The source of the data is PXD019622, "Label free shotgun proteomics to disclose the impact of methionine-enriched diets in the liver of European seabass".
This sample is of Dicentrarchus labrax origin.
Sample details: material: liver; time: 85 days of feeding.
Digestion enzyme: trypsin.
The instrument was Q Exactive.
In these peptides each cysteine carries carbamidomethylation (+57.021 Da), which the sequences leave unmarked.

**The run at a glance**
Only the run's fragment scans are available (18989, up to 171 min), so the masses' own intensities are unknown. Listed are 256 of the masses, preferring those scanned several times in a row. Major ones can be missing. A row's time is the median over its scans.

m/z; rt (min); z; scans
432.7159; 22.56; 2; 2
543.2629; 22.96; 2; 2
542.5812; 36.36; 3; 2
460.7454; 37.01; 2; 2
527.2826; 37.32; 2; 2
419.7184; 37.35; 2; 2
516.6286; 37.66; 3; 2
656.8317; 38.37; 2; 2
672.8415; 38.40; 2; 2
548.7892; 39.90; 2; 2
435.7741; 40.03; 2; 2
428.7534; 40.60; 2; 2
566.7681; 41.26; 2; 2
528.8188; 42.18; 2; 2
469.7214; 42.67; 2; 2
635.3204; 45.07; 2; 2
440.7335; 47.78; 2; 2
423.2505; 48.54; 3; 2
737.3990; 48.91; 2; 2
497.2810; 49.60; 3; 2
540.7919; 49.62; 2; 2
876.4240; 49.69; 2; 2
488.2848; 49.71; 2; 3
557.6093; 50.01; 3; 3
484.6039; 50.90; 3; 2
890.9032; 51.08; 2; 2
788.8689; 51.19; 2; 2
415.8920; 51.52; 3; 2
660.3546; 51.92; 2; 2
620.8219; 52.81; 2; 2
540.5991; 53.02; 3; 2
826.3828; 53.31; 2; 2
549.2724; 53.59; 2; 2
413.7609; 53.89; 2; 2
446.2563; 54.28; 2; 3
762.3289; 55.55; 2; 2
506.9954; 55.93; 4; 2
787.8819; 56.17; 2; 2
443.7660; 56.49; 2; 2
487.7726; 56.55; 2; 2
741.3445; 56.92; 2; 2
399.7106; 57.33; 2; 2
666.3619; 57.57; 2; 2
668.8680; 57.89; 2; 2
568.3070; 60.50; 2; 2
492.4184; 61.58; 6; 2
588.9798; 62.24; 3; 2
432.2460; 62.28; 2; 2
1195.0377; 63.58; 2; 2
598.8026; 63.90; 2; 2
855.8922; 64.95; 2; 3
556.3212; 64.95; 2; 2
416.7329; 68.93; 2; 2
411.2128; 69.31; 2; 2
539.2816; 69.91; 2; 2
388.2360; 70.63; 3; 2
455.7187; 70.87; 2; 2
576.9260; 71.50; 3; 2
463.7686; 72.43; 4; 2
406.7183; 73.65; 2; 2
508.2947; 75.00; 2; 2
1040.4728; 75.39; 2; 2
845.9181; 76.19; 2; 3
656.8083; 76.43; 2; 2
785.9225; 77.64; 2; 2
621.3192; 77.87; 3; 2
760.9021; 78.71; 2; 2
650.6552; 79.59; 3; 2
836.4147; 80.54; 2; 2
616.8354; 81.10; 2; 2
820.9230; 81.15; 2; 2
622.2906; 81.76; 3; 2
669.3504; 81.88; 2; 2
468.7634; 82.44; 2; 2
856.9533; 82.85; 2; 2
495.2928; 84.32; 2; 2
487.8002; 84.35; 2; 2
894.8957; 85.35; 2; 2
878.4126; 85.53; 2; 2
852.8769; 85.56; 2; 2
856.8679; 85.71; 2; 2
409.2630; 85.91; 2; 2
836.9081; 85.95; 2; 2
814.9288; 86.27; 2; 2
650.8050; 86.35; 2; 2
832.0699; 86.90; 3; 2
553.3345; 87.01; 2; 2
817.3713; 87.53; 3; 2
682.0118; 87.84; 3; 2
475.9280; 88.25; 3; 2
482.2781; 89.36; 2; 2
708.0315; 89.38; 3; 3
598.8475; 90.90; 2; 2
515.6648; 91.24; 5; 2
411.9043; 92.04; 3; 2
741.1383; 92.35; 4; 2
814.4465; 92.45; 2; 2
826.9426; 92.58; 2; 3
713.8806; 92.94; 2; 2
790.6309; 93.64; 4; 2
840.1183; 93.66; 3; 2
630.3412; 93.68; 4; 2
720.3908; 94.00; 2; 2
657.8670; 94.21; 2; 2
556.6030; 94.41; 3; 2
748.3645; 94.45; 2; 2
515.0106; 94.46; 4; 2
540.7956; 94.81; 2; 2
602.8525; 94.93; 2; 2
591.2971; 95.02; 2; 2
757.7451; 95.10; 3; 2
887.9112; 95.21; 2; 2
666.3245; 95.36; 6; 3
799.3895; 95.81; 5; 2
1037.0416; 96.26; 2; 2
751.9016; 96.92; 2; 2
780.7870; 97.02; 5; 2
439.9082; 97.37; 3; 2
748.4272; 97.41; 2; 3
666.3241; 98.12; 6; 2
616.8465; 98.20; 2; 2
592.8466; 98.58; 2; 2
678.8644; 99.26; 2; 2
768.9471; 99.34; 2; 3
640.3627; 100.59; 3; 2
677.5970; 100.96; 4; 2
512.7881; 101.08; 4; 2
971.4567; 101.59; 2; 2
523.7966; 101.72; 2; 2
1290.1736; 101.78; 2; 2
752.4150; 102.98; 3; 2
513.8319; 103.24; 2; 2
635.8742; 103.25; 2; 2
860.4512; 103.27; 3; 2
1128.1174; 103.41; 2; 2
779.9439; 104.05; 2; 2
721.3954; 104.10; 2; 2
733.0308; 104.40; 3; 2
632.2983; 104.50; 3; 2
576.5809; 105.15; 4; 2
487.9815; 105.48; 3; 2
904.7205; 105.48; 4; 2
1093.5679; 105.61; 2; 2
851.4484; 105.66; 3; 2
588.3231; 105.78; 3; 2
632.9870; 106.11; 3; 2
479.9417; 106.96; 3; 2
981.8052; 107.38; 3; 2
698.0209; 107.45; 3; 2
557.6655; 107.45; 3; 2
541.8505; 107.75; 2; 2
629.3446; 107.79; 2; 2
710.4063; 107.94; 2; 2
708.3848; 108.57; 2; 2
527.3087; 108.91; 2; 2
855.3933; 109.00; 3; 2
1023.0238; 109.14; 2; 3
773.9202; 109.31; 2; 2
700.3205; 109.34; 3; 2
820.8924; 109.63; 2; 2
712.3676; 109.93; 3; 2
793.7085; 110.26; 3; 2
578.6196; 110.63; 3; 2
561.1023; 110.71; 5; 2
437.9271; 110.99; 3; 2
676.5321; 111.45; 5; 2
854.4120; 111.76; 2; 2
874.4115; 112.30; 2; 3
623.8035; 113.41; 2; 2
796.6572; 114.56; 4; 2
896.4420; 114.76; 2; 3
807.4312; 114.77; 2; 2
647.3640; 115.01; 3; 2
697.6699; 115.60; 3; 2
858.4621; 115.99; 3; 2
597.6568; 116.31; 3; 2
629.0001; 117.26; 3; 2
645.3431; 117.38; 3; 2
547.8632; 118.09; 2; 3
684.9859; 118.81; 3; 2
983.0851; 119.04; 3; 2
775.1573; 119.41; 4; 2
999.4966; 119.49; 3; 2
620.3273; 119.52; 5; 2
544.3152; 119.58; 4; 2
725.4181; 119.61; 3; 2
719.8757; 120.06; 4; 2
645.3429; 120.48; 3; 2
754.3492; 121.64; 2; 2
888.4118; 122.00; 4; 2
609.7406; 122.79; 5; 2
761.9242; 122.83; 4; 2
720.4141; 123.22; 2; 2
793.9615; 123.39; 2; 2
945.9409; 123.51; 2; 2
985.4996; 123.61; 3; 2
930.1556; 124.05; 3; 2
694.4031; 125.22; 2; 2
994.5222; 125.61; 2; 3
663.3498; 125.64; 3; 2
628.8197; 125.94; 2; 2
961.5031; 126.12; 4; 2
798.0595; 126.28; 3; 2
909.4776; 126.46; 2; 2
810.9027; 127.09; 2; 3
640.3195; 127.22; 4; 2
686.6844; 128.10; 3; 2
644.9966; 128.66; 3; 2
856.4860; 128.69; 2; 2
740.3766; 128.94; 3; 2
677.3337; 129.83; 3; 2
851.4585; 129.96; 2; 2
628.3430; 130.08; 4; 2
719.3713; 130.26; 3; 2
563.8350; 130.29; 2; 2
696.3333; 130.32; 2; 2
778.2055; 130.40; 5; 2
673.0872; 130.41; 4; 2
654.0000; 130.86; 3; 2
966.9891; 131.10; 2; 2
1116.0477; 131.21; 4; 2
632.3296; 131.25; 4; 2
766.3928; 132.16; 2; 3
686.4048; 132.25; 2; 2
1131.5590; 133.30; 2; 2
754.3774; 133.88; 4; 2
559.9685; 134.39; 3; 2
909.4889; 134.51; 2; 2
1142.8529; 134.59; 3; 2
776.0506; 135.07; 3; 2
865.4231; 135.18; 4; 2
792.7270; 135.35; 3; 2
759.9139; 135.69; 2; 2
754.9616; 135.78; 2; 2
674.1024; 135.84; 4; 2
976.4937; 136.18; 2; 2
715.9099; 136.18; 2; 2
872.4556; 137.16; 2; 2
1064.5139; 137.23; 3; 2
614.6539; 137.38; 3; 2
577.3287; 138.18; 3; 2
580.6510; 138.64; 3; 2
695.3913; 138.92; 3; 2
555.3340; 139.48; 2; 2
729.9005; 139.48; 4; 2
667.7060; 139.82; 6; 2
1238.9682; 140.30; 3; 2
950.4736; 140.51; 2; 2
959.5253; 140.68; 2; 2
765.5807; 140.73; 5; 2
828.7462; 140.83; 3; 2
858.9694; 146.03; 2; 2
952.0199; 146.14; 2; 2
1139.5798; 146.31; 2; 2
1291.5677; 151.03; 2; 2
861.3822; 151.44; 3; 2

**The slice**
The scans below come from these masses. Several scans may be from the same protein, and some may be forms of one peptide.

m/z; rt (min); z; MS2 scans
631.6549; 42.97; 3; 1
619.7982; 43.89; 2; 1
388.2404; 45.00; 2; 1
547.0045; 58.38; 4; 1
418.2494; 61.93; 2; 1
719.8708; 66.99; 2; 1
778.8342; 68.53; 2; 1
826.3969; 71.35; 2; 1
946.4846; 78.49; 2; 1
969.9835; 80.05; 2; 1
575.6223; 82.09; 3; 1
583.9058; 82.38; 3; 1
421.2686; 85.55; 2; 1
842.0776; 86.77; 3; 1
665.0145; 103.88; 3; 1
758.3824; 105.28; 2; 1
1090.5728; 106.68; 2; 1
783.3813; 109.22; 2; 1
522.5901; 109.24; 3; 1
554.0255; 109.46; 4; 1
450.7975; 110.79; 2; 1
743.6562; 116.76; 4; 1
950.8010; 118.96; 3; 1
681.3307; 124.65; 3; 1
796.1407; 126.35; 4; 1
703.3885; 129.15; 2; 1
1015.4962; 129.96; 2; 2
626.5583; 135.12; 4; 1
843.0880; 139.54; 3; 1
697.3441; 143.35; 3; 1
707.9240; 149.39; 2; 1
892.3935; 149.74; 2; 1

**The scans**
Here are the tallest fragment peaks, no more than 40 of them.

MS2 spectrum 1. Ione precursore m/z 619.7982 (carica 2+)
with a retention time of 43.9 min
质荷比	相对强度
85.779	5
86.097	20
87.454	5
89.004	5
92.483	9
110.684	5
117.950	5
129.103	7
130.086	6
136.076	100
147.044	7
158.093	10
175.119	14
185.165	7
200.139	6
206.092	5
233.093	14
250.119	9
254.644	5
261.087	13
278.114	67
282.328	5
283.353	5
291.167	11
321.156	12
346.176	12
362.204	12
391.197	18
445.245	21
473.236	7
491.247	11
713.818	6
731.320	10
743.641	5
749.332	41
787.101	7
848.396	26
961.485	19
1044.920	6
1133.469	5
Marked peaks: 86.097 = imm. L/I, 129.103 = y1-H2O, 130.086 = y1-NH3, 136.076 = imm. Y, 250.119 = a2, 261.087 = b2-NH3, 278.114 = b2, 291.167 = y3, 362.204 = y4, 391.197 = b3, 473.236 = b4-NH3, 491.247 = y5, 731.320 = b6-NH3, 749.332 = y7, 848.396 = y8, 961.485 = y9
What it could be:
  YNLVEEEAGSK | 99%
From: Elastase 3 like (ela3l, A0A8C4ECL2)

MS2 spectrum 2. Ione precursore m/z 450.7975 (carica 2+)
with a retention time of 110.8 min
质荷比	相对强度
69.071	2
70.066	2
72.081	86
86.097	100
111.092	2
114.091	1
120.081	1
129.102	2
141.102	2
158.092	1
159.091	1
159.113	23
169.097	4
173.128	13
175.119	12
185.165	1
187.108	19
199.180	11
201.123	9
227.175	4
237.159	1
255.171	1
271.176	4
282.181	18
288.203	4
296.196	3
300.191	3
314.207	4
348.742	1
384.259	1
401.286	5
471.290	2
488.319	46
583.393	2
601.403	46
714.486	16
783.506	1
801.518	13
Marked peaks: 72.081 = imm. V, 86.097 = imm. L/I, 158.092 = y1-NH3, 159.113 = a2, 169.097 = b2-H2O, 173.128 = int(SI-CO), 175.119 = y1, 187.108 = b2, 199.180 = int(IL-CO), 201.123 = int(SI), 227.175 = int(IL), 271.176 = y2-NH3, 282.181 = b3-H2O, 288.203 = y2, 296.196 = int(SIL-H2O), 300.191 = b3, 314.207 = int(SIL), 348.742 = y6-H2O^2, 384.259 = y3-NH3, 401.286 = y3, 471.290 = y4-NH3, 488.319 = y4, 583.393 = y5-H2O, 601.403 = y5, 714.486 = y6, 783.506 = y7-H2O, 801.518 = y7
What it could be:
  VSILSLIR | 99%
From: Solute carrier family 2 facilitated glucose transporter member 2 (GLUT-2, A8QIF7)

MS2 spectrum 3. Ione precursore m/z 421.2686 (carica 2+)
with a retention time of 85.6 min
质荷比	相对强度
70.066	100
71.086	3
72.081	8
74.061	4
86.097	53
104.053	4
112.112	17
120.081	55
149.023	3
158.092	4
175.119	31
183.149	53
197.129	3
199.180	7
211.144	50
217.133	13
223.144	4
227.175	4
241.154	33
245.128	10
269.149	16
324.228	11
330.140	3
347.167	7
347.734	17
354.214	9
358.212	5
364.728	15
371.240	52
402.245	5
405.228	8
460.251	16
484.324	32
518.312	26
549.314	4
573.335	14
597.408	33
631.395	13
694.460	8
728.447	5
Marked peaks: 70.066 = imm. P, 72.081 = imm. V, 86.097 = imm. L/I, 104.053 = imm. M, 158.092 = y1-NH3, 175.119 = y1, 183.149 = a2, 199.180 = int(LL-CO), 211.144 = b2, 227.175 = int(LL), 324.228 = b3, 364.728 = y6^2, 405.228 = y3, 518.312 = y4, 631.395 = y5, 728.447 = y6
What it could be:
  LPLLVMR | 90%
From: Alkylglycerol monooxygenase (agmo, A0A8C4DGK2)
Another precursor seems to contribute: FPLIPVR [z=2] - 245.128 = b2, 358.212 = b3, 371.240 = y3, 484.324 = y4, 597.408 = y5, 694.460 = y6

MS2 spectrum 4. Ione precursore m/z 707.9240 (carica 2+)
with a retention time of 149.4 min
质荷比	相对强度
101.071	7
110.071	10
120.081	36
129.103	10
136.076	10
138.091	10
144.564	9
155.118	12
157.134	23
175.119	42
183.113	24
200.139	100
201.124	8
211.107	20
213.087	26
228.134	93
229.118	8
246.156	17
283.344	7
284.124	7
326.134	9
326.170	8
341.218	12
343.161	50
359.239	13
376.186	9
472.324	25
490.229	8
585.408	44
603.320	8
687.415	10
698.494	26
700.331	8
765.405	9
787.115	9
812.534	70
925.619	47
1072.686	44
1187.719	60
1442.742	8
Marked peaks: 120.081 = imm. F, 175.119 = y1, 200.139 = a2, 201.124 = int(LD-CO), 211.107 = b2-NH3, 228.134 = b2, 229.118 = int(LD), 246.156 = y2, 326.134 = b3-NH3, 341.218 = int(LNI), 343.161 = b3, 359.239 = y3, 376.186 = int(LDF), 472.324 = y4, 490.229 = b4, 585.408 = y5, 698.494 = y6, 700.331 = b6-NH3, 812.534 = y7, 925.619 = y8, 1072.686 = y9, 1187.719 = y10
What it could be:
  NLDFLNILLLAR | 99%
From: aromatase (A0A8C4F7R0)

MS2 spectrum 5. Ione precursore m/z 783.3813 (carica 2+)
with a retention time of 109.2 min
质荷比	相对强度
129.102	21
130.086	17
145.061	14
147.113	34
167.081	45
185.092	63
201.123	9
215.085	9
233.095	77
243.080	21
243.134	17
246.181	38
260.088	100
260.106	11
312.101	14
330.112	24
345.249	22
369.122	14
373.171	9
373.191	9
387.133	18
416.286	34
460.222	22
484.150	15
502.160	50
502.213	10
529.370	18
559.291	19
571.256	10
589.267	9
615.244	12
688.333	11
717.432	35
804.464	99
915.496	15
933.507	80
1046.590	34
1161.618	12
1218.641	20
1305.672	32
Marked peaks: 129.102 = y1-H2O, 130.086 = y1-NH3, 145.061 = int(SG), 147.113 = y1, 233.095 = a2, 243.080 = b2-H2O, 243.134 = int(LE), 246.181 = y2, 260.088 = int(SGD), 330.112 = b3-H2O, 345.249 = y3, 373.171 = int(SGDL), 373.191 = int(GMLA), 387.133 = b4-H2O, 416.286 = y4, 502.160 = b5-H2O, 529.370 = y5, 615.244 = b6-H2O, 717.432 = y7, 804.464 = y8, 915.496 = y9-H2O, 933.507 = y9, 1046.590 = y10, 1161.618 = y11, 1218.641 = y12, 1305.672 = y13
What it could be:
  EMSGDLESGMLAVVK | 99%
From: Annexin (anxa11a, A0A8C4GN54)

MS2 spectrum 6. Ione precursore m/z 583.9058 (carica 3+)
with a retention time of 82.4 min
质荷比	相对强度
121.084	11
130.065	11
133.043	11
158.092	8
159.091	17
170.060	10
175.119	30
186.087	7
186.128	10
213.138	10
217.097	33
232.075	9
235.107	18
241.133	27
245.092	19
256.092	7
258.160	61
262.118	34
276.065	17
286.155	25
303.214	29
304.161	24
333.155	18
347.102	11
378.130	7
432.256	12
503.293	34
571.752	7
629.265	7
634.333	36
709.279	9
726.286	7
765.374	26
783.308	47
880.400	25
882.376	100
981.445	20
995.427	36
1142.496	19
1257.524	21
Marked peaks: 133.043 = imm. C(cam), 158.092 = y1-NH3, 175.119 = y1, 186.087 = int(NA), 232.075 = int(AC), 245.092 = b2-NH3, 262.118 = b2, 276.065 = int(CD), 303.214 = y2, 333.155 = b3, 347.102 = int(ACD), 378.130 = int(DFD), 432.256 = y3, 503.293 = y4, 571.752 = y9^2, 629.265 = y10^2, 634.333 = y5, 709.279 = y11^2, 765.374 = y6, 880.400 = y7, 995.427 = y8, 1142.496 = y9, 1257.524 = y10
What it could be:
  FNACDFDDMMAEKR | 99%
From: 60S ribosomal protein L10 (rpl10, A0A8C4I092)

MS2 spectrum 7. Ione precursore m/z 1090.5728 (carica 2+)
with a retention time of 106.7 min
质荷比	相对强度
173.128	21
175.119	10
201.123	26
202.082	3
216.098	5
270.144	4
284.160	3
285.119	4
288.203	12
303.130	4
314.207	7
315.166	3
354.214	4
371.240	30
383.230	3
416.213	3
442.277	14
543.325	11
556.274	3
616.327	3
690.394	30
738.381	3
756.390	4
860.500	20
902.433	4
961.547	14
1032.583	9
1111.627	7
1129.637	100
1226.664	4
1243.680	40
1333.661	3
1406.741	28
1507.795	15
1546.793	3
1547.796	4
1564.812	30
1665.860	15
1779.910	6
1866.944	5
Marked peaks: 173.128 = a2, 175.119 = y1, 201.123 = b2, 202.082 = int(SN), 216.098 = int(NT), 270.144 = int(PAT), 285.119 = int(SNT-H2O), 303.130 = int(SNT), 314.207 = b3, 315.166 = int(LSN), 354.214 = y3-NH3, 371.240 = y3, 383.230 = b4-H2O, 416.213 = int(LSNT), 442.277 = y4, 543.325 = y5, 616.327 = b6, 690.394 = y6, 756.390 = b8-H2O, 860.500 = y8, 961.547 = y9, 1032.583 = y10, 1111.627 = y11-H2O, 1129.637 = y11, 1226.664 = y12-NH3, 1243.680 = y12, 1406.741 = y13, 1507.795 = y14, 1546.793 = y15-H2O, 1547.796 = y15-NH3, 1564.812 = y15, 1665.860 = y16, 1779.910 = y17, 1866.944 = y18
What it could be:
  TVLSNTGTYNPATGIFTAPVR | 99%
From: C1q domain-containing protein (A0A8C4GE71)

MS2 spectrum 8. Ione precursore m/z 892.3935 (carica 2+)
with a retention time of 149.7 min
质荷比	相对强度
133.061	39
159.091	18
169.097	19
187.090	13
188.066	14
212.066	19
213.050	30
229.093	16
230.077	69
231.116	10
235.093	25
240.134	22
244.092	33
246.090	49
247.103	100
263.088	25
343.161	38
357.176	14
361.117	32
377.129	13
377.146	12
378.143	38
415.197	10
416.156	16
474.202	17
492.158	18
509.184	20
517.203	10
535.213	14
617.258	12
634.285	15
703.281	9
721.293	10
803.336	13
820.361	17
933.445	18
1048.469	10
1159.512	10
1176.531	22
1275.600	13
Marked peaks: 133.061 = y1, 159.091 = imm. W, 169.097 = b2-H2O, 229.093 = y2-H2O, 230.077 = y2-NH3, 231.116 = int(VM), 235.093 = int(MM-CO), 240.134 = b3-H2O, 244.092 = int(DQ), 246.090 = int(MN), 247.103 = y2, 263.088 = int(MM), 343.161 = int(DQV), 357.176 = int(IDQ), 361.117 = y3-NH3, 377.129 = int(MMN), 377.146 = int(FND), 378.143 = y3, 415.197 = int(DWI), 416.156 = int(NDW), 474.202 = int(DQVM), 492.158 = y4-NH3, 509.184 = y4, 617.258 = b6-NH3, 634.285 = b6, 803.336 = b7-NH3, 820.361 = b7, 933.445 = b8, 1048.469 = b9, 1159.512 = b10-NH3, 1176.531 = b10, 1275.600 = b11
What it could be:
  VSAFNDWIDQVMMNN | 99%
From: Elastase 3 like (ela3l, A0A8C4ECL2)

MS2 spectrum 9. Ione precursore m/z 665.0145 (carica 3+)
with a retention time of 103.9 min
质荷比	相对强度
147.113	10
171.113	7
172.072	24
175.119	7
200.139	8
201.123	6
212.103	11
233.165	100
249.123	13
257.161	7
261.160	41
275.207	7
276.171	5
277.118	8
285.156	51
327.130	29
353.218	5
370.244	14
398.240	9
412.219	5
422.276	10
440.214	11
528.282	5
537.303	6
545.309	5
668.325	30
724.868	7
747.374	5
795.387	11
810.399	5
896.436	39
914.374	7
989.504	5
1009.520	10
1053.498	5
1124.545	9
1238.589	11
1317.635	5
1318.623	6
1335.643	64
Marked peaks: 147.113 = y1, 171.113 = int(IG), 172.072 = int(GN), 212.103 = int(PN), 233.165 = a2, 261.160 = b2, 275.207 = y2, 276.171 = int(FK), 285.156 = int(IGN), 327.130 = int(PND), 398.240 = int(IGNL), 422.276 = y3, 440.214 = int(LPND), 528.282 = b5-NH3, 537.303 = y4, 545.309 = b5, 668.325 = y11^2, 724.868 = y12^2, 795.387 = y6, 810.399 = y14^2, 896.436 = y7, 1009.520 = y8, 1124.545 = y9, 1238.589 = y10, 1317.635 = y11-H2O, 1318.623 = y11-NH3, 1335.643 = y11
What it could be:
  LFIGNLPNDITEEDFKK | 99%
From: Splicing factor proline/glutamine-rich (sfpq, A0A8P4KGM0)

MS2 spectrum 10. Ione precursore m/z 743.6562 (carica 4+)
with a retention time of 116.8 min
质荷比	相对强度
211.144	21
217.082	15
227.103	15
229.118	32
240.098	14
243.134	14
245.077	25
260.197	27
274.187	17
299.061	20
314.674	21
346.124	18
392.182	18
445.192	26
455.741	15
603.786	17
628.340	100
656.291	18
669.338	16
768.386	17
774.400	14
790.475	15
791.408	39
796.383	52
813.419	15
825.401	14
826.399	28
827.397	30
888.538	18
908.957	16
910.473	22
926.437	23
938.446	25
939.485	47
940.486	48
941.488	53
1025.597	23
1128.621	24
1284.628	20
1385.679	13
Marked peaks: 260.197 = y2, 603.786 = b10-H2O^2, 669.338 = b11^2, 768.386 = a6, 774.400 = b13^2, 796.383 = b6, 888.538 = y8, 908.957 = b16-NH3^2, 1025.597 = y9
What it could be:
  RTWQSHPETTLPLANTLHVVLSTELK | 60%
From: dihydrofolate reductase (LOC127353088, A0A8C4I103), if the peptide is right

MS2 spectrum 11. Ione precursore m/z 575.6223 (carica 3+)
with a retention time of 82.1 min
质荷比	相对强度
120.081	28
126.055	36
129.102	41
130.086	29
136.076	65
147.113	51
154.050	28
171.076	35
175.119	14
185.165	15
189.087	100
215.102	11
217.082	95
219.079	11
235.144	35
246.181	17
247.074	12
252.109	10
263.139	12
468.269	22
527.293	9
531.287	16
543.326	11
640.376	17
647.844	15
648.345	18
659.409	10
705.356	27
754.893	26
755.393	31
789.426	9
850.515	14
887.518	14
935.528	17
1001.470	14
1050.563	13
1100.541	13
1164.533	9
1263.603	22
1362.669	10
Marked peaks: 129.102 = y1-H2O, 130.086 = y1-NH3, 136.076 = imm. Y, 147.113 = y1, 189.087 = a2, 215.102 = int(VD), 217.082 = b2, 219.079 = int(DM-CO), 235.144 = int(YV-CO), 246.181 = y2, 247.074 = int(DM), 263.139 = int(YV), 468.269 = y7^2, 527.293 = int(IRQE), 647.844 = y10^2, 648.345 = y10^2 M+1, 705.356 = y11^2, 754.893 = y12^2, 755.393 = y12^2 M+1, 935.528 = y7, 1050.563 = y8
What it could be:
  SEVDMLDIRQEYVK | 99%
From: Annexin (anxa11a, A0A8C4GN54)

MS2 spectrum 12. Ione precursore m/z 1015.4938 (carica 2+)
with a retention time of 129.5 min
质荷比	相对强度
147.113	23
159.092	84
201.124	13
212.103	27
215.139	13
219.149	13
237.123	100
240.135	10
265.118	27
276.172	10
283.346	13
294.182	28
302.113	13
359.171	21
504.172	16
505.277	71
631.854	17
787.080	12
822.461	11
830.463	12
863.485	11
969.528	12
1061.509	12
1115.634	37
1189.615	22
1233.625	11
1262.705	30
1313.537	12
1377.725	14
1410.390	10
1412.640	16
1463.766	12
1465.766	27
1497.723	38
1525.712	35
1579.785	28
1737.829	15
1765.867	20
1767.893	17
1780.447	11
Marked peaks: 147.113 = y1, 159.092 = imm. W, 212.103 = int(PN), 237.123 = a2, 265.118 = b2, 276.172 = y2-H2O, 294.182 = y2, 302.113 = int(WD), 359.171 = int(PNF), 504.172 = int(WDSD), 505.277 = y4, 631.854 = y10^2, 1115.634 = y9, 1262.705 = y10, 1377.725 = y11, 1497.723 = a12, 1525.712 = b12, 1579.785 = y13, 1765.867 = y14
What it could be:
  TYWDSDFPRPFLPNFK | 99%
From: a variant or close relative of UDP-glucuronosyltransferase (A0A8C4DCV4)

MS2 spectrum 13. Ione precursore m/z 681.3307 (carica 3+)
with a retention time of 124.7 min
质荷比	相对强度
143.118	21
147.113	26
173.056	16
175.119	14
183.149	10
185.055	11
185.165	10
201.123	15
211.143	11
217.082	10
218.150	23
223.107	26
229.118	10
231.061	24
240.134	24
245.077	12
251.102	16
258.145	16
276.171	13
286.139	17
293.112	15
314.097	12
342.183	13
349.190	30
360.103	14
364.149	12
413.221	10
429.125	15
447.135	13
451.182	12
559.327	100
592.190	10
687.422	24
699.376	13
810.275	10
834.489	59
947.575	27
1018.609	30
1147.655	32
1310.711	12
Marked peaks: 147.113 = y1, 173.056 = b2, 183.149 = int(PI-CO), 201.123 = y2-NH3, 211.143 = int(PI), 217.082 = int(ES), 218.150 = y2, 223.107 = int(SY-CO), 229.118 = int(ID), 231.061 = int(DD), 245.077 = int(DE), 251.102 = int(SY), 258.145 = a3, 276.171 = int(FK), 286.139 = b3, 293.112 = int(YE), 342.183 = int(PIM), 349.190 = y3, 360.103 = int(DDE), 364.149 = int(YEA), 413.221 = int(PIMA), 447.135 = int(DDES), 451.182 = int(SYEA), 559.327 = y5, 687.422 = y6, 699.376 = y12^2, 834.489 = y7, 947.575 = y8, 1018.609 = y9, 1147.655 = y10, 1310.711 = y11
What it could be:
  DGIDDESYEAIFKPIMAK | 99%
From: Histone deacetylase 1 (LOC127359084, A0A8C4DCU1)

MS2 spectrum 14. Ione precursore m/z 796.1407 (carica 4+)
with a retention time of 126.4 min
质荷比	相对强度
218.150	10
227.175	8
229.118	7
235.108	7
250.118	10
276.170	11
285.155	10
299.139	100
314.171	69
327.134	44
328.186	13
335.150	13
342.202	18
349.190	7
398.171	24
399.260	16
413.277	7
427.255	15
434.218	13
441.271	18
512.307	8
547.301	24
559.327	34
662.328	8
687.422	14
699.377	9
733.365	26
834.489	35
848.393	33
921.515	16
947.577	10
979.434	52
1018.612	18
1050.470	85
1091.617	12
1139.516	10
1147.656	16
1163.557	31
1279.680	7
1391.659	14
Against scan 13, this peptide measures about 1139.56 Da heavier. Shared peaks include that scan's y3, y5, y6, y7, y8, y9, y10 and y12^2.
Marked peaks: 218.150 = y2, 285.155 = int(AVN), 299.139 = a2, 327.134 = b2, 349.190 = y3, 398.171 = b3, 559.327 = y5, 687.422 = y6, 699.377 = y12^2, 733.365 = y19^3, 834.489 = y7, 947.577 = y8, 1018.612 = y9, 1147.656 = y10
What it could be:
  YYAVNYPLRDGIDDESYEAIFKPIMAK | 90%
From: Histone deacetylase 1 (LOC127359084, A0A8C4DCU1)
Another precursor seems to contribute: VVDLLAMDADIVCR [z=2] - 314.171 = b3, 335.150 = y2, 427.255 = b4, 434.218 = y3, 547.301 = y4, 662.328 = y5, 848.393 = y7, 979.434 = y8, 1050.470 = y9, 1163.557 = y10, 1391.659 = y12

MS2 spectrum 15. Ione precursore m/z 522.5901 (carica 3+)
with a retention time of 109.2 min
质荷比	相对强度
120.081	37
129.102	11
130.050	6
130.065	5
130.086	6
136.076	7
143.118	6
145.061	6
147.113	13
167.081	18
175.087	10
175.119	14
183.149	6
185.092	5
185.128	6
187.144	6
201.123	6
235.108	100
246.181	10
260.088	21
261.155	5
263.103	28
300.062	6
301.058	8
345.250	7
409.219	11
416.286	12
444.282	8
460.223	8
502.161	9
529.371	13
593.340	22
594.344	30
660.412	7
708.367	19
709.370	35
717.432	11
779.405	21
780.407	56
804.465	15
The same neutral mass as scan 5, at another charge and at about the same time. Recurring here: that scan's y1, y2, y3, y4, y5, y7 and y8.
Marked peaks: 129.102 = y1-H2O, 130.086 = y1-NH3, 147.113 = y1, 246.181 = y2, 345.250 = y3, 416.286 = y4, 502.161 = b5-H2O, 529.371 = y5, 660.412 = y6, 717.432 = y7, 804.465 = y8
What it could be:
  EMSGDLESGMLAVVK | 99%
From: Annexin (anxa11a, A0A8C4GN54)

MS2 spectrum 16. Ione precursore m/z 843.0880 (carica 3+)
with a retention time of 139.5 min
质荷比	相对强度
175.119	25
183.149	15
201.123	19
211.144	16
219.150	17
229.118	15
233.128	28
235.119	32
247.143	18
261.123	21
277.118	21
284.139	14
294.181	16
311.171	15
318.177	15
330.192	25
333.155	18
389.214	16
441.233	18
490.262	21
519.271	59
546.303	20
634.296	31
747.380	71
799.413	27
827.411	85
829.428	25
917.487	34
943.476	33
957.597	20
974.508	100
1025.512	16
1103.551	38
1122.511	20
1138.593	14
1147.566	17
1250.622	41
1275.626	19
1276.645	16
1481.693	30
Marked peaks: none made
What it could be: no confident match

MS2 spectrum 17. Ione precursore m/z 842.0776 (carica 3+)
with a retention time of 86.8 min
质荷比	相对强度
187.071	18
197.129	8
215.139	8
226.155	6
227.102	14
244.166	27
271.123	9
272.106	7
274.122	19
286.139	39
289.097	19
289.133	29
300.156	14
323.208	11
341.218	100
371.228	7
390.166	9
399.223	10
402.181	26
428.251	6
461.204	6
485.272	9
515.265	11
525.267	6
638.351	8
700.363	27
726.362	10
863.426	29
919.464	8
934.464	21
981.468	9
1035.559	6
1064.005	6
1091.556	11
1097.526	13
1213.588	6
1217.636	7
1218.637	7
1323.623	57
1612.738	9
Marked peaks: 187.071 = int(GE), 226.155 = y2-H2O, 227.102 = int(PE), 244.166 = y2, 274.122 = int(LC), 286.139 = b3, 289.097 = int(CQ), 289.133 = int(CK), 300.156 = int(GEL), 323.208 = y3-H2O, 341.218 = y3, 371.228 = a4, 390.166 = int(PEY), 399.223 = b4, 402.181 = int(LCQ), 428.251 = y4, 461.204 = int(PEYA), 485.272 = y5, 515.265 = int(LCQL), 700.363 = y8, 726.362 = y14^2, 863.426 = y9, 919.464 = y17^2, 934.464 = y10, 1097.526 = y11, 1323.623 = y13
What it could be:
  VGELCQLICKPEYAYGSAGSPPK | 99%
From: peptidylprolyl isomerase (fkbp4, A0A8C4IJJ5)

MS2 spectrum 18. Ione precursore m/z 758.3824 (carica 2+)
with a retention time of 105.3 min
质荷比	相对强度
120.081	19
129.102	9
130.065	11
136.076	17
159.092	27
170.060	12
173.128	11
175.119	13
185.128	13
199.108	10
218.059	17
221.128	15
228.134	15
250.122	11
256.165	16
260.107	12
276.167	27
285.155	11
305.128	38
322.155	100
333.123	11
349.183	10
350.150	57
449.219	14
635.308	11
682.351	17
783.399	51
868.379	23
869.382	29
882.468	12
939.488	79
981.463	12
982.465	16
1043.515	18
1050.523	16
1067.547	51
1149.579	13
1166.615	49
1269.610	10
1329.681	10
Marked peaks: 120.081 = imm. F, 136.076 = imm. Y, 159.092 = imm. W, 175.119 = y1, 228.134 = int(VQ), 285.155 = int(VQG), 322.155 = a2, 349.183 = y3, 350.150 = b2, 449.219 = b3, 682.351 = y6, 783.399 = y7, 882.468 = y8, 939.488 = y9, 1067.547 = y10, 1149.579 = b10-H2O, 1166.615 = y11, 1329.681 = y12
What it could be:
  WYVQGVTSFVSSR | 99%
From: Peptidase S1 domain-containing protein (LOC127349998, A0A8C4EMQ3)

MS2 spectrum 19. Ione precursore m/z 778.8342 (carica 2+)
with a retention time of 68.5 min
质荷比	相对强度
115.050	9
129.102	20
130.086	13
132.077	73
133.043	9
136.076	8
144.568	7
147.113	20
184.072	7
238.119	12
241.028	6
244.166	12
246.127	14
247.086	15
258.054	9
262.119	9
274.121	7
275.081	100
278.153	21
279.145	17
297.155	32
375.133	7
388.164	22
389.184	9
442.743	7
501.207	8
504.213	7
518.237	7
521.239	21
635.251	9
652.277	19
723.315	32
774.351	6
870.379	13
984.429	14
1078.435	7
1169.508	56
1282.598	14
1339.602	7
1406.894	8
Marked peaks: 129.102 = y1-H2O, 130.086 = y1-NH3, 133.043 = imm. C(cam), 147.113 = y1, 246.127 = int(CI-CO), 247.086 = a2, 258.054 = b2-NH3, 262.119 = int(NF), 274.121 = int(CI), 275.081 = b2, 278.153 = y2, 375.133 = int(MNE), 388.164 = b3, 389.184 = y3-H2O, 504.213 = y4-NH3, 521.239 = y4, 635.251 = y5-NH3, 652.277 = y5, 723.315 = y6, 870.379 = y7, 984.429 = y8, 1169.508 = y10, 1282.598 = y11
What it could be:
  NCIGQNFAMNEMK | 99%
From: aromatase (A0A8C4F7R0)

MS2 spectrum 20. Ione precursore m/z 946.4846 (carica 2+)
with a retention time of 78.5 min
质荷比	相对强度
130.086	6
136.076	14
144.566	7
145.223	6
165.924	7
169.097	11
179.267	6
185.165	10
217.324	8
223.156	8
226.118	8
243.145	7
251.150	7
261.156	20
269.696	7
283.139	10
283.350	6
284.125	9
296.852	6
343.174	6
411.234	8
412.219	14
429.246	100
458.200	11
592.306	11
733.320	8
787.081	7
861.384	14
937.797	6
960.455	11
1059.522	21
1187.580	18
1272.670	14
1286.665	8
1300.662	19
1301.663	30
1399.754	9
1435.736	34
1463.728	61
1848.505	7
Marked peaks: 130.086 = y1-NH3, 136.076 = imm. Y, 169.097 = int(PA), 243.145 = y2-H2O, 261.156 = y2, 283.139 = int(PAN), 343.174 = b3, 411.234 = y4-H2O, 412.219 = y4-NH3, 429.246 = y4, 458.200 = b4, 592.306 = y5, 733.320 = b6, 861.384 = b7, 960.455 = b8, 1059.522 = b9, 1187.580 = b10, 1272.670 = a11, 1300.662 = b11, 1301.663 = b11 M+1, 1435.736 = a12, 1463.728 = b12
What it could be:
  ARDDFQQVVQLYPANK | 99%
From: peptidylprolyl isomerase (fkbp4, A0A8C4IJJ5)

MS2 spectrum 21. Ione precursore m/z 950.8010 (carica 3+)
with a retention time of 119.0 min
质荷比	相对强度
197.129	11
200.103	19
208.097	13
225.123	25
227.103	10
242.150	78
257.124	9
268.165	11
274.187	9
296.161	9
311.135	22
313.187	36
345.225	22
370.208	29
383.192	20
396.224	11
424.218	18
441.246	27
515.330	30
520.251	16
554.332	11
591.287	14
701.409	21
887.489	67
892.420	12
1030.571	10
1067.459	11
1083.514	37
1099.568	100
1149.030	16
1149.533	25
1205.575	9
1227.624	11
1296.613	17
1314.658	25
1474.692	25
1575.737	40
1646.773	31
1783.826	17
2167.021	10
Marked peaks: 197.129 = int(PV), 200.103 = int(QA), 225.123 = b2-NH3, 242.150 = b2, 257.124 = int(QQ), 268.165 = int(PVA), 274.187 = y2, 313.187 = int(QAL), 345.225 = y3, 370.208 = b3, 383.192 = int(PVAD), 424.218 = b4-NH3, 441.246 = b4, 515.330 = y5, 520.251 = int(PVADH), 554.332 = b5, 591.287 = int(PVADHA), 701.409 = y6, 887.489 = y7, 892.420 = y15^2, 1083.514 = y19^2, 1099.568 = y9, 1149.030 = y20^2, 1149.533 = y20^2 M+1, 1205.575 = y21^2, 1227.624 = y10, 1296.613 = y23-NH3^2, 1314.658 = y11, 1474.692 = y12, 1575.737 = y13, 1646.773 = y14, 1783.826 = y15
What it could be:
  LQQALMPVADHATCSQPDWWGIAVR | 99%
From: Elastase 3 like (ela3l, A0A8C4ECL2)

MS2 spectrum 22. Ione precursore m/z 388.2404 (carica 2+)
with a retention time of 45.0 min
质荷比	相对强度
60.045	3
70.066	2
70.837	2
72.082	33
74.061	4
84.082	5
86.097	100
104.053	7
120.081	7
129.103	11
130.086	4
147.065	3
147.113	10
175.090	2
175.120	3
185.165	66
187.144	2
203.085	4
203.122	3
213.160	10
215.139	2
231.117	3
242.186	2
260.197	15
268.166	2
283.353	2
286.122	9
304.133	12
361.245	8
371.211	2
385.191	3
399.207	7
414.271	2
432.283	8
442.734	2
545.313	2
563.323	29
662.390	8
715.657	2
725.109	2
Marked peaks: 72.082 = imm. V, 74.061 = imm. T, 84.082 = imm. K-NH3, 86.097 = imm. L/I, 104.053 = imm. M, 129.103 = y1-H2O, 130.086 = y1-NH3, 147.113 = y1, 175.090 = int(MA-CO), 185.165 = a2, 187.144 = int(TL-CO), 203.085 = int(MA), 203.122 = int(VM-CO), 213.160 = b2, 215.139 = int(TL), 231.117 = int(VM), 242.186 = y2-H2O, 260.197 = y2, 286.122 = int(MAT-H2O), 304.133 = int(MAT), 361.245 = y3, 414.271 = y4-H2O, 432.283 = y4, 545.313 = y5-H2O, 563.323 = y5, 662.390 = y6
What it could be:
  LVMATLK | 99%
From: Annexin (anxa11a, A0A8C4GN54)

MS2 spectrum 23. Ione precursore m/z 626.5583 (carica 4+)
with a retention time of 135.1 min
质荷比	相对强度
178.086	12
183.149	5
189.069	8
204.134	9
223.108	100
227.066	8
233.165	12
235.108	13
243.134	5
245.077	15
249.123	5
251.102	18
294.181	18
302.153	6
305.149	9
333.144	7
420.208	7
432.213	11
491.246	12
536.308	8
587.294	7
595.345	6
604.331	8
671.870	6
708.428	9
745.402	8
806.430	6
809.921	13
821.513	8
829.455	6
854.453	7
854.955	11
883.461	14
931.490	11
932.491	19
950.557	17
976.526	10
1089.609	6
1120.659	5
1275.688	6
Marked peaks: 223.108 = a2, 227.066 = int(ED-H2O), 243.134 = int(LE), 245.077 = int(ED), 251.102 = b2, 294.181 = y2, 536.308 = y4, 587.294 = int(PGPPTH), 829.455 = y7, 854.453 = y14^2, 854.955 = y14^2 M+1, 931.490 = y16^2, 976.526 = y8, 1089.609 = y9, 1275.688 = y10
What it could be:
  SYEDFPGPPTHWLFGHVLEFK | 90%
From: aromatase (A0A8C4F7R0)

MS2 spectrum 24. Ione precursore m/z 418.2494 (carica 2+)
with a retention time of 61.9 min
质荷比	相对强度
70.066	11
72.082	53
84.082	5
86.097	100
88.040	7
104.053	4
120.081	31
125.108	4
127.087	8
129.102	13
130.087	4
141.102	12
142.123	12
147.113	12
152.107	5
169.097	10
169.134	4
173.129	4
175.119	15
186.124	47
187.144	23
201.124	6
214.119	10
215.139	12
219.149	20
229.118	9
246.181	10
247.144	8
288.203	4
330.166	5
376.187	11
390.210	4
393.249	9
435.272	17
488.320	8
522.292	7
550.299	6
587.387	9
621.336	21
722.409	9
Marked peaks: 72.082 = imm. V, 84.082 = imm. K-NH3, 86.097 = imm. L/I, 120.081 = imm. F, 129.102 = y1-H2O, 130.087 = y1-NH3, 147.113 = y1, 173.129 = int(TV-CO), 187.144 = a2, 201.124 = int(TV), 215.139 = b2, 219.149 = int(FV-CO), 229.118 = int(VE), 246.181 = y2, 247.144 = int(FV), 330.166 = int(TVE), 376.187 = int(VEF), 393.249 = y3, 522.292 = y4, 722.409 = y6
What it could be:
  LTVEFVK | 99%
From: Malectin (mlec, A0A8C4F1E5)

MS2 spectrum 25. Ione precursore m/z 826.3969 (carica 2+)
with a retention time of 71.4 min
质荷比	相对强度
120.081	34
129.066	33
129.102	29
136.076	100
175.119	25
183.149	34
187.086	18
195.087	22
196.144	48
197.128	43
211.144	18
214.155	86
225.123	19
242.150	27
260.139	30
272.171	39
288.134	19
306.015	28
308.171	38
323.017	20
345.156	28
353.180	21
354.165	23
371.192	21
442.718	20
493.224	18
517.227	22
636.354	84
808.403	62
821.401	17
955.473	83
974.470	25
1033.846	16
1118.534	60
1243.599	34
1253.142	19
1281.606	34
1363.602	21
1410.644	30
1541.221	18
Marked peaks: 120.081 = imm. F, 136.076 = imm. Y, 175.119 = y1, 183.149 = int(LP-CO), 211.144 = int(LP), 214.155 = a2, 225.123 = b2-NH3, 242.150 = b2, 272.171 = y2, 353.180 = b3-H2O, 354.165 = b3-NH3, 371.192 = b3, 517.227 = b4-NH3, 636.354 = y5, 808.403 = y7, 955.473 = y8, 1118.534 = y9, 1281.606 = y10, 1363.602 = b11-NH3, 1410.644 = y11
What it could be:
  QIEYYFGDHNLPR | 99%
From: Small RNA binding exonuclease protection factor La (ssb, A0A8C4IQ95)

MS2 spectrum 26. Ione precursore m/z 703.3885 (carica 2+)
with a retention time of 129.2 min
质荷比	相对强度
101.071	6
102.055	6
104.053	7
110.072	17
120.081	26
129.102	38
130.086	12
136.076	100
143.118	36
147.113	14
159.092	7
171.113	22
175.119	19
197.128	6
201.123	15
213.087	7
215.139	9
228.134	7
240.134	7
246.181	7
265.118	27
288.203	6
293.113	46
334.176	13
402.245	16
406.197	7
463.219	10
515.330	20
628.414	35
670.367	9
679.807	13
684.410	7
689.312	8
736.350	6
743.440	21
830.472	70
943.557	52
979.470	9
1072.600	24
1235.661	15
Marked peaks: 102.055 = imm. E, 136.076 = imm. Y, 143.118 = a2, 171.113 = b2, 175.119 = y1, 201.123 = int(LS), 228.134 = int(IN), 265.118 = int(YE-CO), 288.203 = y2, 293.113 = int(YE), 334.176 = b3, 402.245 = y3, 406.197 = int(YEL), 463.219 = b4, 515.330 = y4, 628.414 = y5, 743.440 = y6, 830.472 = y7, 943.557 = y8, 1072.600 = y9, 1235.661 = y10
What it could be:
  AVYELSDLINLR | 99%
From: aromatase (A0A8C4F7R0)

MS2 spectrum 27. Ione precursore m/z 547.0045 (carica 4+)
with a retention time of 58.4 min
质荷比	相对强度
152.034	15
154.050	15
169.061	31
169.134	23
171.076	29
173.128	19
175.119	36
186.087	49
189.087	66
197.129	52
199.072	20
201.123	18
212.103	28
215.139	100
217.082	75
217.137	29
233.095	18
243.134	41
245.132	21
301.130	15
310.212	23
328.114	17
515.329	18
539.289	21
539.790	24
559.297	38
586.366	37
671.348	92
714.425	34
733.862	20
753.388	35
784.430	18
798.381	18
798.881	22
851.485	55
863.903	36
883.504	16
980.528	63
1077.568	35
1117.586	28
Marked peaks: 175.119 = y1, 215.139 = a2, 243.134 = b2, 515.329 = y4, 559.297 = y9^2, 586.366 = y5, 714.425 = y6, 733.862 = y12^2, 798.381 = y13^2, 798.881 = y13^2 M+1, 851.485 = y7, 863.903 = y14^2, 980.528 = y8, 1117.586 = y9
What it could be:
  LESEMEDAYHEHQANLLR | 99%
From: Splicing factor proline/glutamine-rich (sfpq, A0A8P4KGM0)

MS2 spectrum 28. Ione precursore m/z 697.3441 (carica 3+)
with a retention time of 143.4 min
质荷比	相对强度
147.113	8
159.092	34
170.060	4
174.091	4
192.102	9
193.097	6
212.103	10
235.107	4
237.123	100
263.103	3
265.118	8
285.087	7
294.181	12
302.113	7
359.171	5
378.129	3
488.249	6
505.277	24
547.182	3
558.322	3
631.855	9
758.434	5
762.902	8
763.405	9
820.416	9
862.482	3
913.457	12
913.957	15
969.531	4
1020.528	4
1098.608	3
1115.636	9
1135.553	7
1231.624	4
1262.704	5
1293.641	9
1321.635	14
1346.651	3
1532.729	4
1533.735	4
Marked peaks: 147.113 = y1, 159.092 = imm. W, 212.103 = int(PN), 235.107 = int(DF-CO), 237.123 = a2, 263.103 = int(DF), 265.118 = b2, 294.181 = y2, 302.113 = int(WD), 359.171 = int(PNF), 378.129 = int(DFD), 488.249 = y4-NH3, 505.277 = y4, 558.322 = y9^2, 631.855 = y10^2, 762.902 = y12^2, 763.405 = y12^2 M+1, 820.416 = y13^2, 862.482 = y7, 913.457 = y14^2, 913.957 = y14^2 M+1, 1098.608 = y9-NH3, 1115.636 = y9, 1262.704 = y10
What it could be:
  TYWDFDFPRPFLPNFK | 99%
From: UDP-glucuronosyltransferase (A0A8C4DCV4)

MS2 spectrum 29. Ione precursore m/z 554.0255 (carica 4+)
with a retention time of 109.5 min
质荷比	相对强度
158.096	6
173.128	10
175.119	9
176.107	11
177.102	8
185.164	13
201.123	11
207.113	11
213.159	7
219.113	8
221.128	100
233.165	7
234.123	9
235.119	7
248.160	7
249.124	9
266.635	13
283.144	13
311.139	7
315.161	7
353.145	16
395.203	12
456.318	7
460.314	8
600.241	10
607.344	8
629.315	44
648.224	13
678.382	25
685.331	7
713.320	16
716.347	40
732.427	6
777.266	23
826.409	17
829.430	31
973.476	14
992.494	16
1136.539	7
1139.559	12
Marked peaks: 173.128 = int(LS-CO), 175.119 = y1, 201.123 = int(LS), 221.128 = a2, 235.119 = int(PH), 249.124 = b2, 266.635 = y4^2, 283.144 = int(FY-CO), 311.139 = int(FY), 315.161 = y5^2, 395.203 = y3, 600.241 = int(PYHSD), 629.315 = y5, 713.320 = int(PYHSDL), 716.347 = y6, 829.430 = y7, 992.494 = y8, 1139.559 = y9
What it could be:
  TFPYHSDLIFYLSPHGYR | 99%
From: aromatase (A0A8C4F7R0)

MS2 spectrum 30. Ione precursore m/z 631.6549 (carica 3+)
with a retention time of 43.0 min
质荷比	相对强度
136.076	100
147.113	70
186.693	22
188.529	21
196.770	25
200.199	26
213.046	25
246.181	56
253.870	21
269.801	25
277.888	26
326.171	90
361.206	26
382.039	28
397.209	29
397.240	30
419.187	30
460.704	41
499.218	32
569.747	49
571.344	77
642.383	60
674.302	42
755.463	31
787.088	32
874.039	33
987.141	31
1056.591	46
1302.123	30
Marked peaks: 136.076 = imm. Y, 147.113 = y1, 246.181 = y2, 326.171 = int(PID), 361.206 = y3, 397.209 = int(APID), 419.187 = b8^2, 460.704 = b9-H2O^2, 569.747 = b11^2, 571.344 = y5, 642.383 = y6, 674.302 = b7, 755.463 = y7, 1056.591 = y10
What it could be:
  AAHEAGHYTAEIAPIDVK | 90%
From: Acetyl-CoA acyltransferase 2 (acaa2, A0A8C4E4R1)

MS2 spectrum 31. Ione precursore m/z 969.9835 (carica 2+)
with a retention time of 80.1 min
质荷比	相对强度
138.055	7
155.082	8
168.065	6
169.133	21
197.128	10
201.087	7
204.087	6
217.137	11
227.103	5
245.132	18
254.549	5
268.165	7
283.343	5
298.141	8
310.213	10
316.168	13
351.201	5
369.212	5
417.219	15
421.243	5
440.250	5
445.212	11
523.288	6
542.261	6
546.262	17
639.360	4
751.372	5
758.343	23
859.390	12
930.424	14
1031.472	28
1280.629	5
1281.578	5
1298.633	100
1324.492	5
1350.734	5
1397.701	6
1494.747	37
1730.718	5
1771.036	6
Marked peaks: 155.082 = int(PG), 169.133 = int(PV-CO), 197.128 = int(PV), 201.087 = int(AE), 217.137 = a2, 227.103 = int(EP), 245.132 = b2, 268.165 = int(PGI), 298.141 = int(AEP), 316.168 = b3, 351.201 = int(PVPG), 369.212 = int(PGIT), 417.219 = y4, 440.250 = int(PGITA), 445.212 = b4, 542.261 = b5, 546.262 = y5, 758.343 = y7, 859.390 = y8, 930.424 = y9, 1031.472 = y10, 1280.629 = y13-H2O, 1298.633 = y13, 1397.701 = y14, 1494.747 = y15
What it could be:
  LMAEPVPGITATPDEGNAR | 99%
From: UBC core domain-containing protein (ube2nb, A0A8P4K4G0)

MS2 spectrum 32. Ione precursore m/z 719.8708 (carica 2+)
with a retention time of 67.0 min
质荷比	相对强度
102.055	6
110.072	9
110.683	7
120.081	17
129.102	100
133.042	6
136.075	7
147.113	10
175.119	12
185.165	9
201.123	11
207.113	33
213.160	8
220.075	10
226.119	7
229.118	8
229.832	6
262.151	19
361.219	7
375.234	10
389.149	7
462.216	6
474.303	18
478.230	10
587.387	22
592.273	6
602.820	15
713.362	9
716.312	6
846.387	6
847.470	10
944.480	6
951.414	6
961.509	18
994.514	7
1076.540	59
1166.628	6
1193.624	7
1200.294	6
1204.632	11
Marked peaks: 102.055 = imm. E, 120.081 = imm. F, 175.119 = y1, 185.165 = int(LV-CO), 201.123 = int(LS), 207.113 = a2, 213.160 = int(LV), 262.151 = y2, 375.234 = y3, 474.303 = y4, 478.230 = b4, 587.387 = y5, 592.273 = b5, 602.820 = y10^2, 847.470 = y7, 944.480 = y8-NH3, 961.509 = y8, 1076.540 = y9, 1204.632 = y10
What it could be:
  SFKDNEMLVLSR | 99%
From: Small RNA binding exonuclease protection factor La (ssb, A0A8C4IQ95)

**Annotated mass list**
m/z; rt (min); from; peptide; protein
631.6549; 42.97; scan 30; AAHEAGHYTAEIAPIDVK; acaa2
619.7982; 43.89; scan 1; YNLVEEEAGSK; ela3l
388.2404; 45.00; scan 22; LVMATLK; anxa11a
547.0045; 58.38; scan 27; LESEMEDAYHEHQANLLR; sfpq
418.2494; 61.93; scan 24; LTVEFVK; mlec
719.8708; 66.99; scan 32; SFKDNEMLVLSR; ssb
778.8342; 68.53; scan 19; NCIGQNFAMNEMK; aromatase (A0A8C4F7R0)
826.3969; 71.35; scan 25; QIEYYFGDHNLPR; ssb
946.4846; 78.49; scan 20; ARDDFQQVVQLYPANK; fkbp4
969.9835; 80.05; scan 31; LMAEPVPGITATPDEGNAR; ube2nb
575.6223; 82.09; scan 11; SEVDMLDIRQEYVK; anxa11a
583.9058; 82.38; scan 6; FNACDFDDMMAEKR; rpl10
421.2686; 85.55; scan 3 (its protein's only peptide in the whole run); LPLLVMR; agmo (rests on one peptide)
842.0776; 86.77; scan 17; VGELCQLICKPEYAYGSAGSPPK; fkbp4
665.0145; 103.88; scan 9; LFIGNLPNDITEEDFKK; sfpq
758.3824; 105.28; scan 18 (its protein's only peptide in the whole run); WYVQGVTSFVSSR; Peptidase S1 domain-containing protein (A0A8C4EMQ3) (rests on one peptide)
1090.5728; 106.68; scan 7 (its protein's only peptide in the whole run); TVLSNTGTYNPATGIFTAPVR; C1q domain-containing protein (A0A8C4GE71) (rests on one peptide)
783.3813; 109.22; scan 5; EMSGDLESGMLAVVK; anxa11a
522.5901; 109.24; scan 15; EMSGDLESGMLAVVK; anxa11a
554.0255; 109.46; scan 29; TFPYHSDLIFYLSPHGYR; aromatase (A0A8C4F7R0)
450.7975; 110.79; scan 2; VSILSLIR; GLUT-2
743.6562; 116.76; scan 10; RTWQSHPETTLPLANTLHVVLSTELK (uncertain); dihydrofolate reductase (A0A8C4I103), if the peptide is right
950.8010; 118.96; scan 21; LQQALMPVADHATCSQPDWWGIAVR; ela3l
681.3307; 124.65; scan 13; DGIDDESYEAIFKPIMAK; Histone deacetylase 1 (A0A8C4DCU1)
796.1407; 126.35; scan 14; YYAVNYPLRDGIDDESYEAIFKPIMAK; Histone deacetylase 1 (A0A8C4DCU1)
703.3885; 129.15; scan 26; AVYELSDLINLR; aromatase (A0A8C4F7R0)
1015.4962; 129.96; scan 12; TYWDSDFPRPFLPNFK; a variant or close relative of UDP-glucuronosyltransferase (A0A8C4DCV4)
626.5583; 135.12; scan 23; SYEDFPGPPTHWLFGHVLEFK; aromatase (A0A8C4F7R0)
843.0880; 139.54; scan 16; no label; -
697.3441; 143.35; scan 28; TYWDFDFPRPFLPNFK; UDP-glucuronosyltransferase (A0A8C4DCV4)
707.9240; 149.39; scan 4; NLDFLNILLLAR; aromatase (A0A8C4F7R0)
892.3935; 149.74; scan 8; VSAFNDWIDQVMMNN; ela3l

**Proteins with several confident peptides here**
- Scans 1, 8 and 21: 3 peptides of Elastase 3 like (ela3l, A0A8C4ECL2). These scans cover residues 88-98, 173-197 and 255-269 of its 269 residues.
- Scans 4, 19, 23, 26 and 29: 5 peptides of aromatase (A0A8C4F7R0). These scans cover residues 12-32, 188-199, 202-219, 256-267 and 426-438 of its 483 residues.
- Scans 5, 11, 15 and 22: 3 peptides of Annexin (anxa11a, A0A8C4GN54). These scans cover residues 330-336, 478-492 and 527-540 of its 570 residues.
- Scans 9 and 27: 2 peptides of Splicing factor proline/glutamine-rich (sfpq, A0A8P4KGM0). These scans cover residues 246-262 and 466-483 of its 638 residues.
- Scans 12 and 28: 2 peptides of UDP-glucuronosyltransferase (A0A8C4DCV4) or of its close relatives.
- Scans 13 and 14: 2 peptides of Histone deacetylase 1 (LOC127359084, A0A8C4DCU1). These scans cover residues 269-295 of its 537 residues.
- Scans 17 and 20: 2 peptides of peptidylprolyl isomerase (fkbp4, A0A8C4IJJ5). These scans cover residues 97-119 and 370-385 of its 455 residues.
- Scans 25 and 32: 2 peptides of Small RNA binding exonuclease protection factor La (ssb, A0A8C4IQ95). These scans cover residues 18-30 and 173-184 of its 398 residues.